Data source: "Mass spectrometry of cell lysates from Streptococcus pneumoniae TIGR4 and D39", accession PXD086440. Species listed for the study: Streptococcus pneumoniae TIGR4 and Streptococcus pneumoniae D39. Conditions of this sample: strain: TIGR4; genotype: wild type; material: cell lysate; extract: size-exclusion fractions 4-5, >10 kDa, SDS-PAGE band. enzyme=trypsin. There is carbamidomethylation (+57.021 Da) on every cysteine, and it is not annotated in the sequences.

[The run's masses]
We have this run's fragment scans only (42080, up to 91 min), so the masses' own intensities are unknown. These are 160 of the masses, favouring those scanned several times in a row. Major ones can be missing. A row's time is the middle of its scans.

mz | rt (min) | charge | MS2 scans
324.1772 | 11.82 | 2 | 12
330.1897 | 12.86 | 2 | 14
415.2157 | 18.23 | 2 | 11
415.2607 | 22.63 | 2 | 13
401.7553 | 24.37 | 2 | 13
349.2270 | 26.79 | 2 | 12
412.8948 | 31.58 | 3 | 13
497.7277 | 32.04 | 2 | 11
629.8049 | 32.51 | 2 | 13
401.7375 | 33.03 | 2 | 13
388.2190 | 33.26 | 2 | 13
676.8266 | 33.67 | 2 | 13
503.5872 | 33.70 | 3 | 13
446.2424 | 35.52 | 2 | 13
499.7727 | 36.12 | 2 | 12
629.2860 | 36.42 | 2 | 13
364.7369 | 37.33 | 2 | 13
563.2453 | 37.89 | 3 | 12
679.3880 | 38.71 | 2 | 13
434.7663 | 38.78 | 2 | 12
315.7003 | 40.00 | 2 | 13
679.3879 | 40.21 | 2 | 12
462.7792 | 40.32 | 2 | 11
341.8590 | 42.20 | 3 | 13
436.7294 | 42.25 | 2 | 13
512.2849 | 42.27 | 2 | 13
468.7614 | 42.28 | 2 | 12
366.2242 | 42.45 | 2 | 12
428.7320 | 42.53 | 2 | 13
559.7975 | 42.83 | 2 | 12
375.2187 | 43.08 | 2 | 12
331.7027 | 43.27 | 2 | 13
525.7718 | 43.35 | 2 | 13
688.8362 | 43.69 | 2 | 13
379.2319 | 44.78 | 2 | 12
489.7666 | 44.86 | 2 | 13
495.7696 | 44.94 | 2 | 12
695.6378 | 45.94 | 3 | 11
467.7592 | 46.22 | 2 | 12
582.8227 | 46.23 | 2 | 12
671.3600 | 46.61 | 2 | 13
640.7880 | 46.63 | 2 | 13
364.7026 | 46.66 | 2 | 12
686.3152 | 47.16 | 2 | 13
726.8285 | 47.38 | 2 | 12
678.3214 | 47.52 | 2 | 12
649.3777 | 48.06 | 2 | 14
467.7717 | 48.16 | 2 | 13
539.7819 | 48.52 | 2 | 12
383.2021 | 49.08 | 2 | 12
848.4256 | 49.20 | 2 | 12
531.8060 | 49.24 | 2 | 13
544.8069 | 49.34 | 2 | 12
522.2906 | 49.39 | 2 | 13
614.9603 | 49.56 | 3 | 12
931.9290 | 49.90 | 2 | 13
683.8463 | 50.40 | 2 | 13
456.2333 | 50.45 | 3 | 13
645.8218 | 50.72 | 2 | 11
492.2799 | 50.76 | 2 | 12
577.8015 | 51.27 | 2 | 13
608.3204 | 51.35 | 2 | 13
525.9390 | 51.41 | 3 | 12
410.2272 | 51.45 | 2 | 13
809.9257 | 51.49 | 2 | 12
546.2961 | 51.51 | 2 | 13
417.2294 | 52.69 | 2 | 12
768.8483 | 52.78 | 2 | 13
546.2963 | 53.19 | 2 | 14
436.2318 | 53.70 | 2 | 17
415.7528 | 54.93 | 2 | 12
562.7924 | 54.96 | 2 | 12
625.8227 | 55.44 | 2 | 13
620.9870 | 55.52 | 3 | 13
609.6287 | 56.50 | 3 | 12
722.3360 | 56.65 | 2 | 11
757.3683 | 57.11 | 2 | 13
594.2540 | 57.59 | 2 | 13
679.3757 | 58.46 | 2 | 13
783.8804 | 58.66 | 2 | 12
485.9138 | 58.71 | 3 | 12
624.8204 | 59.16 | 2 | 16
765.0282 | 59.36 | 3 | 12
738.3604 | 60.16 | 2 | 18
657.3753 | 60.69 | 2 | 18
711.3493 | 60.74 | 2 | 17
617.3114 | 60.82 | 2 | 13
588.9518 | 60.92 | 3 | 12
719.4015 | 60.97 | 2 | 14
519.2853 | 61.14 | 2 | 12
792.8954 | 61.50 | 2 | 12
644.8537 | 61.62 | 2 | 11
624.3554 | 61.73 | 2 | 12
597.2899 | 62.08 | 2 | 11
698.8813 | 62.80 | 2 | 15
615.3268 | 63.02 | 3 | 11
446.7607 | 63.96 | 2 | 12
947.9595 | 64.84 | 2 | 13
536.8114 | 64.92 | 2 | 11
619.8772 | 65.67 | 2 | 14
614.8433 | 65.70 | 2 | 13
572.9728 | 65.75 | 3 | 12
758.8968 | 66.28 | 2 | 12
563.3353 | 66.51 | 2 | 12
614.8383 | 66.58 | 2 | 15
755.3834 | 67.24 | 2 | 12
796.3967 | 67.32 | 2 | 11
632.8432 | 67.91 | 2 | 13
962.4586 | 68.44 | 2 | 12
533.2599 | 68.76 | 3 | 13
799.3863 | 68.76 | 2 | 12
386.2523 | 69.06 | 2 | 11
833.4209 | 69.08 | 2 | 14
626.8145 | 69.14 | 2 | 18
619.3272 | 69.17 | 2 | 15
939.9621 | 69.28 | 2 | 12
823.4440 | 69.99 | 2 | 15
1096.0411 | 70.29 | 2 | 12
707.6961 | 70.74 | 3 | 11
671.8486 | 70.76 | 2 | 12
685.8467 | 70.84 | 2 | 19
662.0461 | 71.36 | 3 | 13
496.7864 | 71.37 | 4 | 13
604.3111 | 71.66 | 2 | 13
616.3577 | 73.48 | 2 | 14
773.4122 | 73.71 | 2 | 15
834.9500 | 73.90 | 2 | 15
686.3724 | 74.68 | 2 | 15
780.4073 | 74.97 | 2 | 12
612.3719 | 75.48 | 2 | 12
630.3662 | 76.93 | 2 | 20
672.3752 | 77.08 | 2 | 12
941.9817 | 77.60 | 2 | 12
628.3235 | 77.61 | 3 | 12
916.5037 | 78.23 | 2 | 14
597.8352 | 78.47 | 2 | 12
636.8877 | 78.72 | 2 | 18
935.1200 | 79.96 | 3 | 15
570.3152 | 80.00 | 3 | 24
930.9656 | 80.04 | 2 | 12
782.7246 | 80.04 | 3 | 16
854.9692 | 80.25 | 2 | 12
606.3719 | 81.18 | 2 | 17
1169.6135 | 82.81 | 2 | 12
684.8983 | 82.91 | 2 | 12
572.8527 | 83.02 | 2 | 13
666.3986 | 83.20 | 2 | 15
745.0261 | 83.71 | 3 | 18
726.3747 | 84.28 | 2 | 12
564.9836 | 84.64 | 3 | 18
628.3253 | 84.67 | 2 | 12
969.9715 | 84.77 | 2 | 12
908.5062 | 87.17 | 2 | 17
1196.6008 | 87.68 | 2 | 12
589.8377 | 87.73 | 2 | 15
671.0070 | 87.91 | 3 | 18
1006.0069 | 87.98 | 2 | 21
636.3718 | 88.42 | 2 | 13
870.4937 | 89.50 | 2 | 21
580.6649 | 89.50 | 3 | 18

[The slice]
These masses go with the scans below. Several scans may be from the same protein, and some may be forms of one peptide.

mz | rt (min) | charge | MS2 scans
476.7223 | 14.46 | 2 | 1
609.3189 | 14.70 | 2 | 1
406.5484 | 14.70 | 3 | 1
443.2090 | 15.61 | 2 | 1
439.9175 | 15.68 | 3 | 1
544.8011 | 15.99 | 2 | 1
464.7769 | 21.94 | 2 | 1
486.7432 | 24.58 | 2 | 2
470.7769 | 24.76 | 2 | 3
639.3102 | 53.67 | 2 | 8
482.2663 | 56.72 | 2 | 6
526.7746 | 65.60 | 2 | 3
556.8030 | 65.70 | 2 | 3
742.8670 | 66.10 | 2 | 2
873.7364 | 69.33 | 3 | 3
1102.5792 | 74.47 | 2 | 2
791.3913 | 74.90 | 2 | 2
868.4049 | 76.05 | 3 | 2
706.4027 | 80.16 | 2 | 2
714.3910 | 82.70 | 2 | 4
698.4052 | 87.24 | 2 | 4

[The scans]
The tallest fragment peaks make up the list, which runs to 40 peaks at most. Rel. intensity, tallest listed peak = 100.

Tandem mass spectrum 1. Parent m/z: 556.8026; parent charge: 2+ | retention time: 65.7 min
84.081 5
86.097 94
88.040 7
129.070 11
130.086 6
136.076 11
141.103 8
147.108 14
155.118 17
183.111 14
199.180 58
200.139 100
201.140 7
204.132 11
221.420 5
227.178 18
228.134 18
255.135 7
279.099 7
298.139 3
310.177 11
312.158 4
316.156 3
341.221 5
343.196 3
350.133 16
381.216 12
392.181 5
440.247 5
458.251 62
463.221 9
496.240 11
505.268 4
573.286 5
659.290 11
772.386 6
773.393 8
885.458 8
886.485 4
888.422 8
Marked peaks: 310.177 [y2 +YK] | 381.216 [y3 +A] | 496.240 [y4 +D] | 772.386 [y6 +LY] | 885.458 [y7 +L] | 228.134 [b2 +NI] | 341.221 [b3 +L] | 130.086 [y1-17] | 200.139 [a2] | 279.099 [YD internal] | 350.133 [YDA internal] | 392.181 [LYD internal] | 463.221 [LYDA internal] | 505.268 [LLYD internal] | 84.081 [Imm-K-17] | 86.097 [Imm-L/I] | 88.040 [Imm-D] | 136.076 [Imm-Y]
Peptide call: NILLYDAYK, probability 0.99
From: Immunoglobulin A1 protease (iga, Q97QP7)

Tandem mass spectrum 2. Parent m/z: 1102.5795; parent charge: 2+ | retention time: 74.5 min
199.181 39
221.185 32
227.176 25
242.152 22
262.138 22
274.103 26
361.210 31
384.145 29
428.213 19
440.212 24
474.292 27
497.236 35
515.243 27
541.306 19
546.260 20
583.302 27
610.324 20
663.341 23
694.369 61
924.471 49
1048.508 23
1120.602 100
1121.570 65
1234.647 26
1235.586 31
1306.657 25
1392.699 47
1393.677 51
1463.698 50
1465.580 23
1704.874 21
Marked peaks: 262.138 [y2 +DK] | 361.210 [y3 +V] | 474.292 [y4 +L] | 694.369 [y6 +GY] | 924.471 [y8 +TE] | 1120.602 [y10 +PV] | 1234.647 [y11 +N] | 1392.699 [y13 +SA] | 1704.874 [y17] | 227.176 [b2 +LL] | 610.324 [b7-18] | 199.181 [a2] | 242.152 [AGL internal] | 274.103 [SAD internal]
Peptide call: LLSADAGLASANPVTEGYLVDK, probability 0.90
From: Immunoglobulin A1 protease (iga, Q97QP7)

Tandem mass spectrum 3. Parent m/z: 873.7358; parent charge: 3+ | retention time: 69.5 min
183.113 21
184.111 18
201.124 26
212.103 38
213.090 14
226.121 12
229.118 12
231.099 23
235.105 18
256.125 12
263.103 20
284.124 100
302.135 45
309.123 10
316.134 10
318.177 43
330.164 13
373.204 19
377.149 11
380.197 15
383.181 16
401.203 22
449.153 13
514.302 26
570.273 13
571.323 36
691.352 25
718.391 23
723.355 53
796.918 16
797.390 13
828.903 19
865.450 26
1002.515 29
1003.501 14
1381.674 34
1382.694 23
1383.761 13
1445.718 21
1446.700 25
Marked peaks: 318.177 [y3 +GNK] | 514.302 [y5 +PV] | 571.323 [y6 +G] | 718.391 [y7 +F] | 865.450 [y8 +F] | 1002.515 [y9 +H] | 1445.718 [y13] | 723.355 [y13^2] | 828.903 [y15^2 +PN] | 302.135 [b3 +ATE] | 401.203 [b4 +V] | 691.352 [y13-64^2] | 284.124 [b3-18] | 201.124 [EV-28 internal] | 212.103 [NP internal] | 229.118 [EV internal] | 231.099 [TE internal] | 263.103 [DF internal] | 316.134 [PAM(ox) internal] | 330.164 [TEV internal] | 377.149 [FDN internal] | 380.197 [PNPA internal]
Peptide call: ATEVADFDNPNPAM(ox)QHFFGPVGNK, probability 0.90
From: Immunoglobulin A1 protease (iga, Q97QP7)

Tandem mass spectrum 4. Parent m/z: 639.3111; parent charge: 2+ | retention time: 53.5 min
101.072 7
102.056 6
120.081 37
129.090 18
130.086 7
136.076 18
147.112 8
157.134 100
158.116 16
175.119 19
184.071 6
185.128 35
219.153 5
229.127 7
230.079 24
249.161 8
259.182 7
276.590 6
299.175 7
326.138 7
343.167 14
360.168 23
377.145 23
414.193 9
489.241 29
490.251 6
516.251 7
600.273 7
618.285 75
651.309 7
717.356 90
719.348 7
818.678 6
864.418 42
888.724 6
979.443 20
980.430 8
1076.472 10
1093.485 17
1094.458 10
Marked peaks: 175.119 [y1 +R] | 489.241 [y4 +ENA] | 618.285 [y5 +E] | 717.356 [y6 +V] | 864.418 [y7 +F] | 979.443 [y8 +D] | 1093.485 [y9 +N] | 185.128 [b2 +AL] | 299.175 [b3 +N] | 414.193 [b4 +D] | 229.127 [y2-17] | 343.167 [y3-17] | 600.273 [y5-18] | 1076.472 [y9-17] | 157.134 [a2] | 230.079 [ND internal] | 377.145 [NDF internal] | 102.056 [Imm-E] | 120.081 [Imm-F]
Peptide call: ALNDFVEENAR, probability 0.99
From: Immunoglobulin A1 protease (iga, Q97QP7)

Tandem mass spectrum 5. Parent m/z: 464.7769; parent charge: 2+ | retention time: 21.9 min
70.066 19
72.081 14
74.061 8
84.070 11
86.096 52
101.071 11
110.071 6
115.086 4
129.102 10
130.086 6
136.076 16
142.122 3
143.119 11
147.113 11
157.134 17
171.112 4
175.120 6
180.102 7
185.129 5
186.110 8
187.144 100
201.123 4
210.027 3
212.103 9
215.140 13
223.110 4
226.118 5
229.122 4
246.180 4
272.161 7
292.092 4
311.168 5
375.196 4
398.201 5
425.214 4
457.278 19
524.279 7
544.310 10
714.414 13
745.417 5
Marked peaks: 147.113 [y1 +K] | 246.180 [y2 +V] | 457.278 [y4 +PN] | 544.310 [y5 +S] | 714.414 [y7 +GI] | 215.140 [b2 +TL] | 272.161 [b3 +G] | 129.102 [y1-18] | 130.086 [y1-17] | 74.061 [a1] | 187.144 [a2] | 143.119 [LG-28 internal] | 171.112 [LG internal] | 201.123 [IS internal] | 212.103 [PN internal] | 398.201 [SPNV internal] | 70.066 [Imm-P] | 72.081 [Imm-V] | 86.096 [Imm-L/I]
Peptide call: TLGISPNVK, probability 0.99
From: Immunoglobulin A1 protease (iga, Q97QP7)

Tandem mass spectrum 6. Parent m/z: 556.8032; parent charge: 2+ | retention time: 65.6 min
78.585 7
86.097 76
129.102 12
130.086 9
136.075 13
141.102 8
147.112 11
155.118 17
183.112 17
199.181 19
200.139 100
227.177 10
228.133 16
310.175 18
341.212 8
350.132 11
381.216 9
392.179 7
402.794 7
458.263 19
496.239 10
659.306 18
The same precursor as scan 1 and at about the same time. Recurring here: scan 1's b2, b3, y2, y3 and y4.
Marked peaks: 147.112 [y1 +K] | 310.175 [y2 +Y] | 381.216 [y3 +A] | 496.239 [y4 +D] | 659.306 [y5 +Y] | 228.133 [b2 +NI] | 341.212 [b3 +L] | 129.102 [y1-18] | 130.086 [y1-17] | 200.139 [a2] | 199.181 [IL-28 internal] | 227.177 [IL internal] | 350.132 [YDA internal] | 392.179 [LYD internal] | 86.097 [Imm-L/I] | 136.075 [Imm-Y]
Peptide call: NILLYDAYK, probability 0.99
From: Immunoglobulin A1 protease (iga, Q97QP7)

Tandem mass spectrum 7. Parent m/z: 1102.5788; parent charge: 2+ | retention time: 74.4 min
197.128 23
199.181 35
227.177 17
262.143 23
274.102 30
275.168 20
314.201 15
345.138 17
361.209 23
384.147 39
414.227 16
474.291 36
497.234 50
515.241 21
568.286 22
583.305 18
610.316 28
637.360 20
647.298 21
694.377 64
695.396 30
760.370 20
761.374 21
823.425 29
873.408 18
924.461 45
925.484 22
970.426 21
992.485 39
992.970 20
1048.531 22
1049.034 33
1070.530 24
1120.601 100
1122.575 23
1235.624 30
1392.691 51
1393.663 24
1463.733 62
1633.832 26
The same precursor as scan 2 and at about the same time. The peaks in common include scan 2's b2, y2, y3, y4, y6, y8, y10 and y13.
Marked peaks: 262.143 [y2 +DK] | 361.209 [y3 +V] | 474.291 [y4 +L] | 637.360 [y5 +Y] | 694.377 [y6 +G] | 823.425 [y7 +E] | 924.461 [y8 +T] | 1120.601 [y10 +PV] | 1392.691 [y13 +SAN] | 1463.733 [y14 +A] | 1633.832 [y16 +GL] | 227.177 [b2 +LL] | 314.201 [b3 +S] | 610.316 [b7-18] | 199.181 [a2] | 197.128 [PV internal] | 274.102 [SAD internal] | 345.138 [SADA internal]
Peptide call: LLSADAGLASANPVTEGYLVDK, probability 0.99
From: Immunoglobulin A1 protease (iga, Q97QP7)

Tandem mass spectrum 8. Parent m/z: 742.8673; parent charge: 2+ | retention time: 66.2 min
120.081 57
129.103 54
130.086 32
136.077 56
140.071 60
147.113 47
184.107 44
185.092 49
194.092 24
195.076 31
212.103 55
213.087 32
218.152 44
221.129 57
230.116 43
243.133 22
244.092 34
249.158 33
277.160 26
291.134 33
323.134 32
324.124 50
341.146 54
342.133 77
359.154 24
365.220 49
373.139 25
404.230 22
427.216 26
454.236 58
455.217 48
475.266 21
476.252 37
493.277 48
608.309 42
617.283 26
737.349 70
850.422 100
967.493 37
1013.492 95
Marked peaks: 147.113 [y1 +K] | 218.152 [y2 +A] | 365.220 [y3 +F] | 493.277 [y4 +Q] | 608.309 [y5 +D] | 737.349 [y6 +E] | 850.422 [y7 +L] | 1013.492 [y8 +Y] | 230.116 [b2 +QT] | 359.154 [b3 +E] | 129.103 [y1-18] | 130.086 [y1-17] | 475.266 [y4-18] | 476.252 [y4-17] | 212.103 [b2-18] | 213.087 [b2-17] | 341.146 [b3-18] | 342.133 [b3-17] | 454.236 [b4-18] | 455.217 [b4-17] | 617.283 [b5-18] | 243.133 [EL internal] | 244.092 [DQ internal] | 373.139 [EDQ internal] | 120.081 [Imm-F] | 136.077 [Imm-Y]
Peptide call: QTELYLEDQFAK, probability 0.99
From: Immunoglobulin A1 protease (iga, Q97QP7)

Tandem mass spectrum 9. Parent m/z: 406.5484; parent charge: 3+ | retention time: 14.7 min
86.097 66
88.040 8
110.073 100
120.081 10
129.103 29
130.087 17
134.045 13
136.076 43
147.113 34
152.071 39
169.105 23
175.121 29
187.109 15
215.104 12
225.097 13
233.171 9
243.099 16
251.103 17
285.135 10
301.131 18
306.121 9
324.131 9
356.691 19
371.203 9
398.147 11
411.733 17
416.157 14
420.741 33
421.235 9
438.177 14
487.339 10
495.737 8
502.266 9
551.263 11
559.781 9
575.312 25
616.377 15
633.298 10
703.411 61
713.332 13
Marked peaks: 147.113 [y1 +K] | 487.339 [y4 +AIR] | 616.377 [y5 +E] | 703.411 [y6 +S] | 420.741 [y7^2 +H] | 502.266 [y8^2 +Y] | 559.781 [y9^2 +D] | 215.104 [b2 +VD] | 129.103 [y1-18] | 130.087 [y1-17] | 411.733 [y7-18^2] | 551.263 [y9-17^2] | 187.109 [a2] | 225.097 [HS internal] | 301.131 [YH internal] | 416.157 [DYH internal] | 86.097 [Imm-L/I] | 88.040 [Imm-D] | 110.073 [Imm-H] | 136.076 [Imm-Y]
Peptide call: VDYHSEAIRK, probability 0.99
From: Immunoglobulin A1 protease (iga, Q97QP7)

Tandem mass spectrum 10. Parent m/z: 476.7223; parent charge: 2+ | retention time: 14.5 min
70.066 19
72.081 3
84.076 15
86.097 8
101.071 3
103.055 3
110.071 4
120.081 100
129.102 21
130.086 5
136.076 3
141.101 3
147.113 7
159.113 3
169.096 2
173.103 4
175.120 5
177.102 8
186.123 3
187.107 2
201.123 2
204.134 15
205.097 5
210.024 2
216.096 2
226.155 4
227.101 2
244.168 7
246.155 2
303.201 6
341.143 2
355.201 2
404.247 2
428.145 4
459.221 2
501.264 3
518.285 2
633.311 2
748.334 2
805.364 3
Marked peaks: 147.113 [y1 +K] | 204.134 [y2 +G] | 303.201 [y3 +V] | 404.247 [y4 +T] | 518.285 [y5 +N] | 633.311 [y6 +D] | 748.334 [y7 +D] | 805.364 [y8 +G] | 205.097 [b2 +FG] | 129.102 [y1-18] | 130.086 [y1-17] | 186.123 [y2-18] | 187.107 [y2-17] | 501.264 [y5-17] | 177.102 [a2] | 201.123 [TV internal] | 216.096 [NT internal] | 72.081 [Imm-V] | 120.081 [Imm-F]
Peptide call: FGDDNTVGK, probability 0.99
From: Immunoglobulin A1 protease (iga, Q97QP7)

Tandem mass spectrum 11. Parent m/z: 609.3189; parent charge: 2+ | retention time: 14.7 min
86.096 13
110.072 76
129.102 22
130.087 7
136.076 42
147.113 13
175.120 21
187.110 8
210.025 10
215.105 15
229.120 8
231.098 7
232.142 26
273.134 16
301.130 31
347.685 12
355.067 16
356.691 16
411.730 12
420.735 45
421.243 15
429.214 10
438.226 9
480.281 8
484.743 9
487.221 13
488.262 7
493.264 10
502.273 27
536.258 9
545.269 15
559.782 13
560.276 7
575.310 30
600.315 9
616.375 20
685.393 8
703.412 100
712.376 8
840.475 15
The same neutral mass as scan 9, in a different charge state and at about the same time. Shared peaks include that scan's b2, y1, y5, y6, y7^2, y8^2 and y9^2.
Marked peaks: 147.113 [y1 +K] | 616.375 [y5] | 703.412 [y6 +S] | 840.475 [y7 +H] | 420.735 [y7^2] | 502.273 [y8^2 +Y] | 559.782 [y9^2 +D] | 215.105 [b2 +VD] | 536.258 [b9^2] | 129.102 [y1-18] | 130.087 [y1-17] | 685.393 [y6-18] | 411.730 [y7-18^2] | 493.264 [y8-18^2] | 187.110 [a2] | 600.315 [parent-18^2] | 273.134 [YH-28 internal] | 301.130 [YH internal] | 86.096 [Imm-L/I] | 110.072 [Imm-H] | 136.076 [Imm-Y]
Peptide call: VDYHSEAIRK, probability 0.99
From: Immunoglobulin A1 protease (iga, Q97QP7)

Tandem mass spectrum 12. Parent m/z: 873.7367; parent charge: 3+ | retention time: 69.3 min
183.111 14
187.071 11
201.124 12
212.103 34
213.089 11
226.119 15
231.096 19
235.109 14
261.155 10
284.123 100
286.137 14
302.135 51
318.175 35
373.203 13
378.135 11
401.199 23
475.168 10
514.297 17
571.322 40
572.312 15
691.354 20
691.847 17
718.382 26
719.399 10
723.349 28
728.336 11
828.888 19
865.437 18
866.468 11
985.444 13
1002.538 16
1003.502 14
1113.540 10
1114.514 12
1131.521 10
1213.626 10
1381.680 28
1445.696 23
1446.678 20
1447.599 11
The same precursor as scan 3 and at about the same time. Shared peaks include scan 3's b4, y3, y5, y6, y7, y13, y13^2 and y15^2.
Marked peaks: 261.155 [y2 +NK] | 318.175 [y3 +G] | 514.297 [y5 +PV] | 571.322 [y6 +G] | 718.382 [y7 +F] | 1445.696 [y13] | 723.349 [y13^2] | 828.888 [y15^2 +PN] | 302.135 [b3 +ATE] | 401.199 [b4 +V] | 1113.540 [y10-17] | 691.354 [y13-64^2] | 284.123 [b3-18] | 187.071 [AD internal] | 212.103 [NP internal] | 231.096 [TE internal] | 286.137 [VAD internal]
Peptide call: ATEVADFDNPNPAM(ox)QHFFGPVGNK, probability 0.90
From: Immunoglobulin A1 protease (iga, Q97QP7)

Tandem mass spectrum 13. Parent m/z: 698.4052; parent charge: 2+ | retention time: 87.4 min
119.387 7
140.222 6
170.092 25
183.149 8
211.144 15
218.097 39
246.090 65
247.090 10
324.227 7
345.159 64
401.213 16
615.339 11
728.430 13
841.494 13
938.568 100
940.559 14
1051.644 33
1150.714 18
Marked peaks: 401.213 [y3 +PER] | 615.339 [y5 +TL] | 728.430 [y6 +L] | 938.568 [y8 +PL] | 1051.644 [y9 +L] | 1150.714 [y10 +V] | 246.090 [b2 +NM] | 345.159 [b3 +V] | 218.097 [a2] | 183.149 [LP-28 internal] | 211.144 [LP internal] | 324.227 [LPL internal]
Peptide call: NMVLPLLTLPER, probability 0.99
From: Immunoglobulin A1 protease (iga, Q97QP7)

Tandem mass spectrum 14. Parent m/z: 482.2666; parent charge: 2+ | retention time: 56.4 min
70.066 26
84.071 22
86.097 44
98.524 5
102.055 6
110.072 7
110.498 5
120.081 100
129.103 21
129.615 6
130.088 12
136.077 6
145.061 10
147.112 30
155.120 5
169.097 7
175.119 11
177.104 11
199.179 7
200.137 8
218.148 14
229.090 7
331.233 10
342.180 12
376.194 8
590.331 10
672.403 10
Marked peaks: 147.112 [y1 +K] | 218.148 [y2 +A] | 331.233 [y3 +L] | 672.403 [y6 +NNL] | 145.061 [b2 +SG] | 129.103 [y1-18] | 130.088 [y1-17] | 200.137 [y2-18] | 229.090 [NN internal] | 86.097 [Imm-L/I] | 120.081 [Imm-F]
Peptide call: SGFNNLLAK, probability 0.99
From: Immunoglobulin A1 protease (iga, Q97QP7)

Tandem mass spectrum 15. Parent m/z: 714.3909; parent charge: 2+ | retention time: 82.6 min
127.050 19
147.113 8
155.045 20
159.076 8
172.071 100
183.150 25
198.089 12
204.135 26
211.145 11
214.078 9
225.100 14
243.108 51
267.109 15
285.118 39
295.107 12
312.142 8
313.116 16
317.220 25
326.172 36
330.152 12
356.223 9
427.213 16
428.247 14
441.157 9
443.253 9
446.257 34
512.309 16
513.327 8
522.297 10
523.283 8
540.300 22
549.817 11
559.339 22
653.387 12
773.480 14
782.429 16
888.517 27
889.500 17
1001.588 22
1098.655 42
Marked peaks: 147.113 [y1 +K] | 204.135 [y2 +G] | 317.220 [y3 +L] | 446.257 [y4 +E] | 559.339 [y5 +I] | 773.480 [y7 +TL] | 888.517 [y8 +D] | 1001.588 [y9 +L] | 1098.655 [y10 +P] | 549.817 [y10^2] | 172.071 [b2 +GN] | 243.108 [b3 +A] | 428.247 [y4-18] | 155.045 [b2-17] | 225.100 [b3-18] | 313.116 [b4-17] | 159.076 [AS internal] | 183.150 [PL-28 internal] | 211.145 [PL internal] | 326.172 [PLD internal] | 443.253 [LDTL internal] | 540.300 [PLDTL internal] | 653.387 [PLDTLI internal]
Peptide call: GNASPLDTLIELGK, probability 0.99
From: Immunoglobulin A1 protease (iga, Q97QP7)

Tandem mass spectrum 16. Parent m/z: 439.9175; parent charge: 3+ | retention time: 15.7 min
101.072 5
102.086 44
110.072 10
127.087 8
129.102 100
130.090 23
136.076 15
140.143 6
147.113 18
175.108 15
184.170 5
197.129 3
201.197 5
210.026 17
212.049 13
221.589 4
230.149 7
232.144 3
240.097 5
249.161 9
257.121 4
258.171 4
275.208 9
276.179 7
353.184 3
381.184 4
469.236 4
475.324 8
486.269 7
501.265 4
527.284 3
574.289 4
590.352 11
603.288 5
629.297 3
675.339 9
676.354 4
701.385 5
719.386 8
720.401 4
Marked peaks: 147.113 [y1 +K] | 275.208 [y2 +K] | 475.324 [y4 +SL] | 590.352 [y5 +D] | 719.386 [y6 +E] | 230.149 [b2 +TK] | 486.269 [b4 +QQ] | 129.102 [y1-18] | 701.385 [y6-18] | 469.236 [b4-17] | 101.072 [Imm-Q]
Peptide call: TKQQLEDSLKK, probability 0.99
From: Immunoglobulin A1 protease (iga, Q97QP7)

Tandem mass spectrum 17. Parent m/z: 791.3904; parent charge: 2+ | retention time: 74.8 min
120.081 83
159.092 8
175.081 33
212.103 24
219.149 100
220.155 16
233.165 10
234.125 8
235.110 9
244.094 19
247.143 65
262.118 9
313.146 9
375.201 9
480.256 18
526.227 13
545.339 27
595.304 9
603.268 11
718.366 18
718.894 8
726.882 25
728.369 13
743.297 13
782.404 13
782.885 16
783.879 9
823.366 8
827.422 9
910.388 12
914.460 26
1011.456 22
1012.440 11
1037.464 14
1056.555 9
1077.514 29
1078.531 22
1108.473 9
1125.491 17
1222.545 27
Marked peaks: 480.256 [y3 +WFK] | 823.366 [y6 +NND] | 910.388 [y7 +S] | 1011.456 [y8 +T] | 1125.491 [y9 +N] | 1222.545 [y10 +P] | 247.143 [b2 +VF] | 1108.473 [y9-17] | 603.268 [y10-17^2] | 219.149 [a2] | 782.885 [parent-17^2] | 212.103 [PN internal] | 120.081 [Imm-F] | 159.092 [Imm-W]
Peptide call: VFLPNTSNNDWFK, probability 0.99
From: Immunoglobulin A1 protease (iga, Q97QP7)

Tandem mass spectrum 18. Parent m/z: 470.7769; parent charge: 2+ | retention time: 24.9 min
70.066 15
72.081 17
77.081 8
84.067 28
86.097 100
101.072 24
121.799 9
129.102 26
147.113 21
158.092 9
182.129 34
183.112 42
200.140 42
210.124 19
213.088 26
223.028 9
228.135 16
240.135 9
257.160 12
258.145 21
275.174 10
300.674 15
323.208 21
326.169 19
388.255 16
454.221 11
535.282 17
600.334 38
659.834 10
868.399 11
Marked peaks: 147.113 [y1 +K] | 275.174 [y2 +Q] | 388.255 [y3 +L] | 600.334 [y5 +PD] | 300.674 [y5^2] | 228.135 [b2 +QV] | 129.102 [y1-18] | 257.160 [y2-18] | 258.145 [y2-17] | 210.124 [b2-18] | 323.208 [b3-18] | 535.282 [b5-18] | 101.072 [a1] | 200.140 [a2] | 213.088 [PD internal] | 70.066 [Imm-P] | 72.081 [Imm-V] | 86.097 [Imm-L/I]
Peptide call: QVLPDLQK, probability 0.98
From: Immunoglobulin A1 protease (iga, Q97QP7)

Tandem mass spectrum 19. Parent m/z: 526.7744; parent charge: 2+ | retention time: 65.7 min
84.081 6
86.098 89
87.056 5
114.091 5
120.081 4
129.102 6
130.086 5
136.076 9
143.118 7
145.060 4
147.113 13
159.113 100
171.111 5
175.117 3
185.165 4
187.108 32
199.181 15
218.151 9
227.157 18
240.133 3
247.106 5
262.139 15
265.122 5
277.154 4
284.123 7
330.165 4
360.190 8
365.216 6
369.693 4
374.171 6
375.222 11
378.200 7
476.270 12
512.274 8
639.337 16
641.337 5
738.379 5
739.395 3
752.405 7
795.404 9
Marked peaks: 147.113 [y1 +K] | 218.151 [y2 +A] | 365.216 [y3 +F] | 641.337 [y5 +EF] | 738.379 [y6 +P] | 369.693 [y6^2] | 795.404 [y7 +G] | 145.060 [b2 +SG] | 129.102 [y1-18] | 130.086 [y1-17] | 240.133 [b3-18] | 284.123 [GPE internal] | 374.171 [PEF internal] | 84.081 [Imm-K-17] | 86.098 [Imm-L/I] | 120.081 [Imm-F]
Peptide call: SGLGPEFFAK, probability 0.99
From: Immunoglobulin A1 protease (iga, Q97QP7)

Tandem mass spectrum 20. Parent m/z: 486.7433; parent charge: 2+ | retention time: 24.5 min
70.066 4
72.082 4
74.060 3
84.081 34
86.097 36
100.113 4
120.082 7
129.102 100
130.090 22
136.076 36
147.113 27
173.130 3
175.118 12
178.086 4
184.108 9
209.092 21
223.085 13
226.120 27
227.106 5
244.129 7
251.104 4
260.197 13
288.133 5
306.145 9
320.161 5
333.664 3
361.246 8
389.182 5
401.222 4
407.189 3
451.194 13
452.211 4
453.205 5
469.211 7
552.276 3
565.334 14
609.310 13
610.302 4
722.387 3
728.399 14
Marked peaks: 175.118 [y1 +R] | 453.205 [y3 +YD] | 552.276 [y4 +V] | 609.310 [y5 +G] | 722.387 [y6 +I] | 251.104 [b2 +YS] | 320.161 [GVY internal] | 72.082 [Imm-V] | 86.097 [Imm-L/I] | 136.076 [Imm-Y]
Peptide call: YSIGVYDR, probability 0.70 or YSLGVYDR, probability 0.25
These differ only by I and L, which have the same mass.
From: Immunoglobulin A1 protease (iga, Q97QP7) (or a close relative)
Probable co-eluting peptide: DKYGFTIK, charge 2, m/z 486.26; its peaks: 147.113 [y1] | 244.129 [b2] | 260.197 [y2] | 361.246 [y3] | 407.189 [b3] | 565.334 [y5] | 728.399 [y6]

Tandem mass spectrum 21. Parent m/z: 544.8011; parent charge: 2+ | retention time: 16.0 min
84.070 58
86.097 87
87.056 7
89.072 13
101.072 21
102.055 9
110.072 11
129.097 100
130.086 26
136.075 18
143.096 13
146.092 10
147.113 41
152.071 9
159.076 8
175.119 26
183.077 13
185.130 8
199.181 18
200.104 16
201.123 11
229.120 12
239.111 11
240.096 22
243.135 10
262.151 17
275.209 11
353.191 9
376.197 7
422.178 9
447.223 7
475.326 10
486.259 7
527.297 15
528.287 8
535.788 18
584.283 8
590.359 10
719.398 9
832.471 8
Against scan 16, this peptide measures about 229.14 Da lighter. Recurring here: that scan's y1, y2, y4, y5 and y6.
Marked peaks: 147.113 [y1 +K] | 275.209 [y2 +K] | 475.326 [y4 +SL] | 590.359 [y5 +D] | 719.398 [y6 +E] | 832.471 [y7 +L] | 130.086 [y1-17] | 239.111 [b2-18] | 240.096 [b2-17] | 101.072 [a1] | 86.097 [Imm-L/I] | 102.055 [Imm-E]
Peptide call: QQLEDSLKK, probability 0.99
From: Immunoglobulin A1 protease (iga, Q97QP7)

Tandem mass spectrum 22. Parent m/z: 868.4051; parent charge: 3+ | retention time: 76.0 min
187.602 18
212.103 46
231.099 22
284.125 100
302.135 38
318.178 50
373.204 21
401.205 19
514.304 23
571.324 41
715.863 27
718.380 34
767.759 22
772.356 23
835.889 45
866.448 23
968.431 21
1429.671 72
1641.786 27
Relative to scan 3, the neutral mass is about 15.99 Da lighter. Recurring here: that scan's b3, b4, y3, y5, y6 and y7.
Marked peaks: 318.178 [y3 +GNK] | 514.304 [y5 +PV] | 571.324 [y6 +G] | 718.380 [y7 +F] | 302.135 [b3 +ATE] | 401.205 [b4 +V] | 284.125 [b3-18] | 212.103 [NP internal] | 231.099 [TE internal]
Peptide call: ATEVADFDNPNPAMQHFFGPVGNK, probability 0.90
From: Immunoglobulin A1 protease (iga, Q97QP7)

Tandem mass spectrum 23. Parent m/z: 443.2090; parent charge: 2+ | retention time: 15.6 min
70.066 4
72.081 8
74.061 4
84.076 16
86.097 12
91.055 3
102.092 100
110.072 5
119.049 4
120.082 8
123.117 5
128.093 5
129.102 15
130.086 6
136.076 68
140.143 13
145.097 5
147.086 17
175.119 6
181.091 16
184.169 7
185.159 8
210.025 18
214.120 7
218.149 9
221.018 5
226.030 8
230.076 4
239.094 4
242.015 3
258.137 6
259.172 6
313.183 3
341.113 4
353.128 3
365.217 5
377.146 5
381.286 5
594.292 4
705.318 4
Marked peaks: 218.149 [y2 +AK] | 365.217 [y3 +F] | 594.292 [y5 +ND] | 129.102 [y1-18] | 130.086 [y1-17] | 705.318 [y6-17] | 377.146 [NDF internal] | 120.082 [Imm-F] | 136.076 [Imm-Y]
Peptide call: YQNDFAK, probability 0.95
From: Immunoglobulin A1 protease (iga, Q97QP7)

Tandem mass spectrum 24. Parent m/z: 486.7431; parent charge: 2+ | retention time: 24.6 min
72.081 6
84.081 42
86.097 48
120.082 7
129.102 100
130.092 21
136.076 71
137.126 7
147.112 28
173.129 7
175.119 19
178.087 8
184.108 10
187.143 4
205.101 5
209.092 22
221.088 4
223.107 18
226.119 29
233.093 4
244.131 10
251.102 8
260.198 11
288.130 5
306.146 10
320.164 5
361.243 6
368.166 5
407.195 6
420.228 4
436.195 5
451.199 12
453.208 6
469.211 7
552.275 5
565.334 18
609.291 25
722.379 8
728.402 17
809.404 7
Marked peaks: 175.119 [y1 +R] | 453.208 [y3 +YD] | 552.275 [y4 +V] | 609.291 [y5 +G] | 722.379 [y6 +I] | 809.404 [y7 +S] | 251.102 [b2 +YS] | 233.093 [b2-18] | 223.107 [a2] | 72.081 [Imm-V] | 86.097 [Imm-L/I] | 136.076 [Imm-Y]
Peptide call: YSIGVYDR, probability 0.70 or YSLGVYDR, probability 0.30
These differ only by I and L, which have the same mass.
From: Immunoglobulin A1 protease (iga, Q97QP7) (or a close relative)

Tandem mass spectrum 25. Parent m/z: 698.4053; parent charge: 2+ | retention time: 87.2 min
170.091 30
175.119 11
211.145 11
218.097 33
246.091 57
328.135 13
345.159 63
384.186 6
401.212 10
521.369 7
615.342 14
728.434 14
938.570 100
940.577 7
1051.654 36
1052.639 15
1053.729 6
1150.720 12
Same precursor as scan 13 and at about the same time. The peaks in common include that scan's b2, b3, y3, y5, y6, y8, y9 and y10.
Marked peaks: 175.119 [y1 +R] | 401.212 [y3 +PE] | 615.342 [y5 +TL] | 728.434 [y6 +L] | 938.570 [y8 +PL] | 1051.654 [y9 +L] | 1150.720 [y10 +V] | 246.091 [b2 +NM] | 345.159 [b3 +V] | 384.186 [y3-17] | 328.135 [b3-17] | 218.097 [a2] | 211.145 [LP internal]
Peptide call: NMVLPLLTLPER, probability 0.99
From: Immunoglobulin A1 protease (iga, Q97QP7)

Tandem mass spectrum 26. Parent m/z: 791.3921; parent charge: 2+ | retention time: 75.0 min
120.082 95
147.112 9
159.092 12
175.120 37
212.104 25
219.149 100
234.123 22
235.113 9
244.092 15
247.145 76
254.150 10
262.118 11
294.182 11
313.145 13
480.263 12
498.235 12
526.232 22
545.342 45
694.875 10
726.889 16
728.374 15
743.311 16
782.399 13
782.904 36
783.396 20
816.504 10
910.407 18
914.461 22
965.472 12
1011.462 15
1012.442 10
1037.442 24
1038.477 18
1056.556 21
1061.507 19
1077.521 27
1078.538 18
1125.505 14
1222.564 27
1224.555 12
Same precursor as scan 17 and at about the same time. Recurring here: scan 17's b2, y3, y7, y8, y9 and y10.
Marked peaks: 147.112 [y1 +K] | 294.182 [y2 +F] | 480.263 [y3 +W] | 910.407 [y7] | 1011.462 [y8 +T] | 1125.505 [y9 +N] | 1222.564 [y10 +P] | 247.145 [b2 +VF] | 219.149 [a2] | 212.104 [PN internal] | 120.082 [Imm-F] | 159.092 [Imm-W]
Peptide call: VFLPNTSNNDWFK, probability 0.99
From: Immunoglobulin A1 protease (iga, Q97QP7)

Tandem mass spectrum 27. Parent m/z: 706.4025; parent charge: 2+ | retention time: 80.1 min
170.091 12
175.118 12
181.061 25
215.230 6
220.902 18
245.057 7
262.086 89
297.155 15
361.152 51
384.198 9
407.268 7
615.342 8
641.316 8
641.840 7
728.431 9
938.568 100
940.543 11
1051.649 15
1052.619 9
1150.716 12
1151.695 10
Against scan 25, the neutral mass is about 15.99 Da heavier. The peaks in common include that scan's y1, y5, y6, y8, y9 and y10. Moved by the same mass: that scan's b2 to 262.086, b3 to 361.152.
Marked peaks: 175.118 [y1 +R] | 615.342 [y5] | 728.431 [y6 +L] | 938.568 [y8 +PL] | 1051.649 [y9 +L] | 1150.716 [y10 +V] | 262.086 [b2 +NM(ox)] | 361.152 [b3 +V] | 245.057 [b2-17] | 297.155 [b3-64]
Peptide call: NM(ox)VLPLLTLPER, probability 0.99
From: Immunoglobulin A1 protease (iga, Q97QP7)

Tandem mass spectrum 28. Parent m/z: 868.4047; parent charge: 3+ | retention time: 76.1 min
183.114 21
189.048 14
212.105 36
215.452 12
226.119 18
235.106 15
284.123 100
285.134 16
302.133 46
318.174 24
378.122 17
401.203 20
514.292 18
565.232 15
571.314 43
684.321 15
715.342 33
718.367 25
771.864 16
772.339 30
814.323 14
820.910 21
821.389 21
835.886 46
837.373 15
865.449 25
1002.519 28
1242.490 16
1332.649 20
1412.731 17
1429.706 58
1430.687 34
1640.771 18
Same precursor as scan 22 and at about the same time. Recurring here: that scan's b3, b4, y3, y5 and y6.
Marked peaks: 318.174 [y3 +GNK] | 514.292 [y5 +PV] | 571.314 [y6 +G] | 865.449 [y8 +FF] | 1002.519 [y9 +H] | 1332.649 [y12 +AMQ] | 1429.706 [y13 +P] | 715.342 [y13^2] | 1640.771 [y15 +PN] | 820.910 [y15^2] | 302.133 [b3 +ATE] | 401.203 [b4 +V] | 284.123 [b3-18] | 285.134 [HF internal]
Peptide call: ATEVADFDNPNPAMQHFFGPVGNK, probability 0.90
From: Immunoglobulin A1 protease (iga, Q97QP7)

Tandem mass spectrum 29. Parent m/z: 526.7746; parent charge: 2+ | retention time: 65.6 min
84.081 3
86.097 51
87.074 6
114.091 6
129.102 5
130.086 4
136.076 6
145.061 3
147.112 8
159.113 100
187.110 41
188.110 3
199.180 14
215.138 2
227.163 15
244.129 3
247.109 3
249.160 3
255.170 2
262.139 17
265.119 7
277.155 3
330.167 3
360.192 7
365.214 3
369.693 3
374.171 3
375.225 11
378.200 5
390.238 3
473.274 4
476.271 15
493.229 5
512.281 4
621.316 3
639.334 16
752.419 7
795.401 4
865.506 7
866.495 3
Same precursor as scan 19 and at about the same time. Shared peaks include that scan's b2, y1, y3, y6^2 and y7.
Marked peaks: 147.112 [y1 +K] | 365.214 [y3 +FA] | 512.281 [y4 +F] | 369.693 [y6^2 +PE] | 795.401 [y7 +G] | 145.061 [b2 +SG] | 129.102 [y1-18] | 130.086 [y1-17] | 84.081 [Imm-K-17] | 86.097 [Imm-L/I]
Peptide call: SGLGPEFFAK, probability 0.99
From: Immunoglobulin A1 protease (iga, Q97QP7)
Probable co-eluting peptide: SVLLYTLDK, charge 2, m/z 526.31; its peaks: 262.139 [y2] | 375.225 [y3] | 476.271 [y4] | 639.334 [y5] | 752.419 [y6] | 865.506 [y7]

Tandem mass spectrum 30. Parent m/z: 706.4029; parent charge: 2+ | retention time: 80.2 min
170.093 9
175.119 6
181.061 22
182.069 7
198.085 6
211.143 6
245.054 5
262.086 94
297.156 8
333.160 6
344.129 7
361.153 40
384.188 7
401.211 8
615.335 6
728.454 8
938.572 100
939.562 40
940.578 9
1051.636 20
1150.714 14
Same precursor as scan 27 and at about the same time. Shared peaks include scan 27's b2, b3, y1, y5, y8, y9 and y10.
Marked peaks: 175.119 [y1 +R] | 401.211 [y3 +PE] | 615.335 [y5 +TL] | 938.572 [y8 +PLL] | 1051.636 [y9 +L] | 1150.714 [y10 +V] | 262.086 [b2 +NM(ox)] | 361.153 [b3 +V] | 384.188 [y3-17] | 198.085 [b2-64] | 245.054 [b2-17] | 297.156 [b3-64] | 344.129 [b3-17] | 333.160 [a3] | 211.143 [LP internal]
Peptide call: NM(ox)VLPLLTLPER, probability 0.99
From: Immunoglobulin A1 protease (iga, Q97QP7)

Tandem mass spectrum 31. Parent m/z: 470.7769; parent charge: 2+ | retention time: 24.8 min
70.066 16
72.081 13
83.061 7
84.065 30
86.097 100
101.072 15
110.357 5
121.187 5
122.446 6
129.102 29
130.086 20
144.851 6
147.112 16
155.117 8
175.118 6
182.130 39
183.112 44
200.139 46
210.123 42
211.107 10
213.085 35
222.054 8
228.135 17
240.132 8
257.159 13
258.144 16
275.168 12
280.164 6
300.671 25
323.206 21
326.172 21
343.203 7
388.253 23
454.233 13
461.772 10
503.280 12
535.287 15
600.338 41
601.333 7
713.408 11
The same precursor as scan 18 and at about the same time. Shared peaks include that scan's b2, y1, y2, y3, y5 and y5^2.
Marked peaks: 147.112 [y1 +K] | 275.168 [y2 +Q] | 388.253 [y3 +L] | 503.280 [y4 +D] | 600.338 [y5 +P] | 300.671 [y5^2] | 713.408 [y6 +L] | 228.135 [b2 +QV] | 129.102 [y1-18] | 130.086 [y1-17] | 257.159 [y2-18] | 258.144 [y2-17] | 210.123 [b2-18] | 211.107 [b2-17] | 323.206 [b3-18] | 535.287 [b5-18] | 101.072 [a1] | 200.139 [a2] | 461.772 [parent-18^2] | 213.085 [PD internal] | 326.172 [LPD internal] | 70.066 [Imm-P] | 72.081 [Imm-V] | 86.097 [Imm-L/I]
Peptide call: QVLPDLQK, probability 0.99
From: Immunoglobulin A1 protease (iga, Q97QP7)

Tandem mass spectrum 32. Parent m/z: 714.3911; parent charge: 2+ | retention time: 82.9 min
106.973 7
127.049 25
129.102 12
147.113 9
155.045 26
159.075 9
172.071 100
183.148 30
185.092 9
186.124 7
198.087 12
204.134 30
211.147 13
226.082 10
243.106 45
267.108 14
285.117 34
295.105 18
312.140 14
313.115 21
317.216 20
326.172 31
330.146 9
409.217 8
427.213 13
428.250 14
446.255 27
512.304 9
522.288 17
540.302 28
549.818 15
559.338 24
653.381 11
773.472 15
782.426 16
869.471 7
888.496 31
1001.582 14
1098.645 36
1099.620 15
Same precursor as scan 15 and at about the same time. The peaks in common include scan 15's y3, y4, y5, y7, y8, y9, y10 and y10^2.
Marked peaks: 147.113 [y1 +K] | 204.134 [y2 +G] | 317.216 [y3 +L] | 446.255 [y4 +E] | 559.338 [y5 +I] | 773.472 [y7 +TL] | 888.496 [y8 +D] | 1001.582 [y9 +L] | 1098.645 [y10 +P] | 549.818 [y10^2] | 172.071 [b2 +GN] | 243.106 [b3 +A] | 330.146 [b4 +S] | 129.102 [y1-18] | 186.124 [y2-18] | 428.250 [y4-18] | 155.045 [b2-17] | 226.082 [b3-17] | 313.115 [b4-17] | 159.075 [AS internal] | 185.092 [SP internal] | 326.172 [PLD internal] | 540.302 [PLDTL internal] | 653.381 [PLDTLI internal]
Peptide call: GNASPLDTLIELGK, probability 0.99
From: Immunoglobulin A1 protease (iga, Q97QP7)

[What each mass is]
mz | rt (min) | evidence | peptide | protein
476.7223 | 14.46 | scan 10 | FGDDNTVGK | iga
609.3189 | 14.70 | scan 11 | VDYHSEAIRK | iga
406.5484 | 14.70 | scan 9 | VDYHSEAIRK | iga
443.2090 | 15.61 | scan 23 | YQNDFAK | iga
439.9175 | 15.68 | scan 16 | TKQQLEDSLKK | iga
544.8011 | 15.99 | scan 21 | QQLEDSLKK | iga
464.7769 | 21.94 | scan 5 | TLGISPNVK | iga
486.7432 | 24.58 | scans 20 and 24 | YSIGVYDR (I or L uncertain) | iga (or a close relative)
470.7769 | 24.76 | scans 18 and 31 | QVLPDLQK | iga
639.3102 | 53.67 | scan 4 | ALNDFVEENAR | iga
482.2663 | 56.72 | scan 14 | SGFNNLLAK | iga
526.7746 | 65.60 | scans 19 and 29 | SGLGPEFFAK | iga
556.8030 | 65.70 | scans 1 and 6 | NILLYDAYK | iga
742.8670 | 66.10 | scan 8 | QTELYLEDQFAK | iga
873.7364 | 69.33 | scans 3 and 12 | ATEVADFDNPNPAM(ox)QHFFGPVGNK | iga
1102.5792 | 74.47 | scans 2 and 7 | LLSADAGLASANPVTEGYLVDK | iga
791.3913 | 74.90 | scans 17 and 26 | VFLPNTSNNDWFK | iga
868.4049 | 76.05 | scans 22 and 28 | ATEVADFDNPNPAMQHFFGPVGNK | iga
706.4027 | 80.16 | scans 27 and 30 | NM(ox)VLPLLTLPER | iga
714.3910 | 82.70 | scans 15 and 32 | GNASPLDTLIELGK | iga
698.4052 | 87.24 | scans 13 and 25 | NMVLPLLTLPER | iga

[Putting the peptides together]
- Scans 1, 2, 3, 4, 5, 6, 7, 8, 9, 10, 11, 12, 13, 14, 15, 16, 17, 18, 19, 20, 21, 22, 23, 24, 25, 26, 27, 28, 29, 30, 31 and 32: 18 peptides of Immunoglobulin A1 protease (iga, Q97QP7). These scans cover residues 1238-1244, 1272-1343, 1385-1407, 1436-1448, 1476-1483, 1493-1504, 1533-1543, 1571-1612 and 1664-1673 of its 2004 residues. 1 of the peptides could also come from a close relative.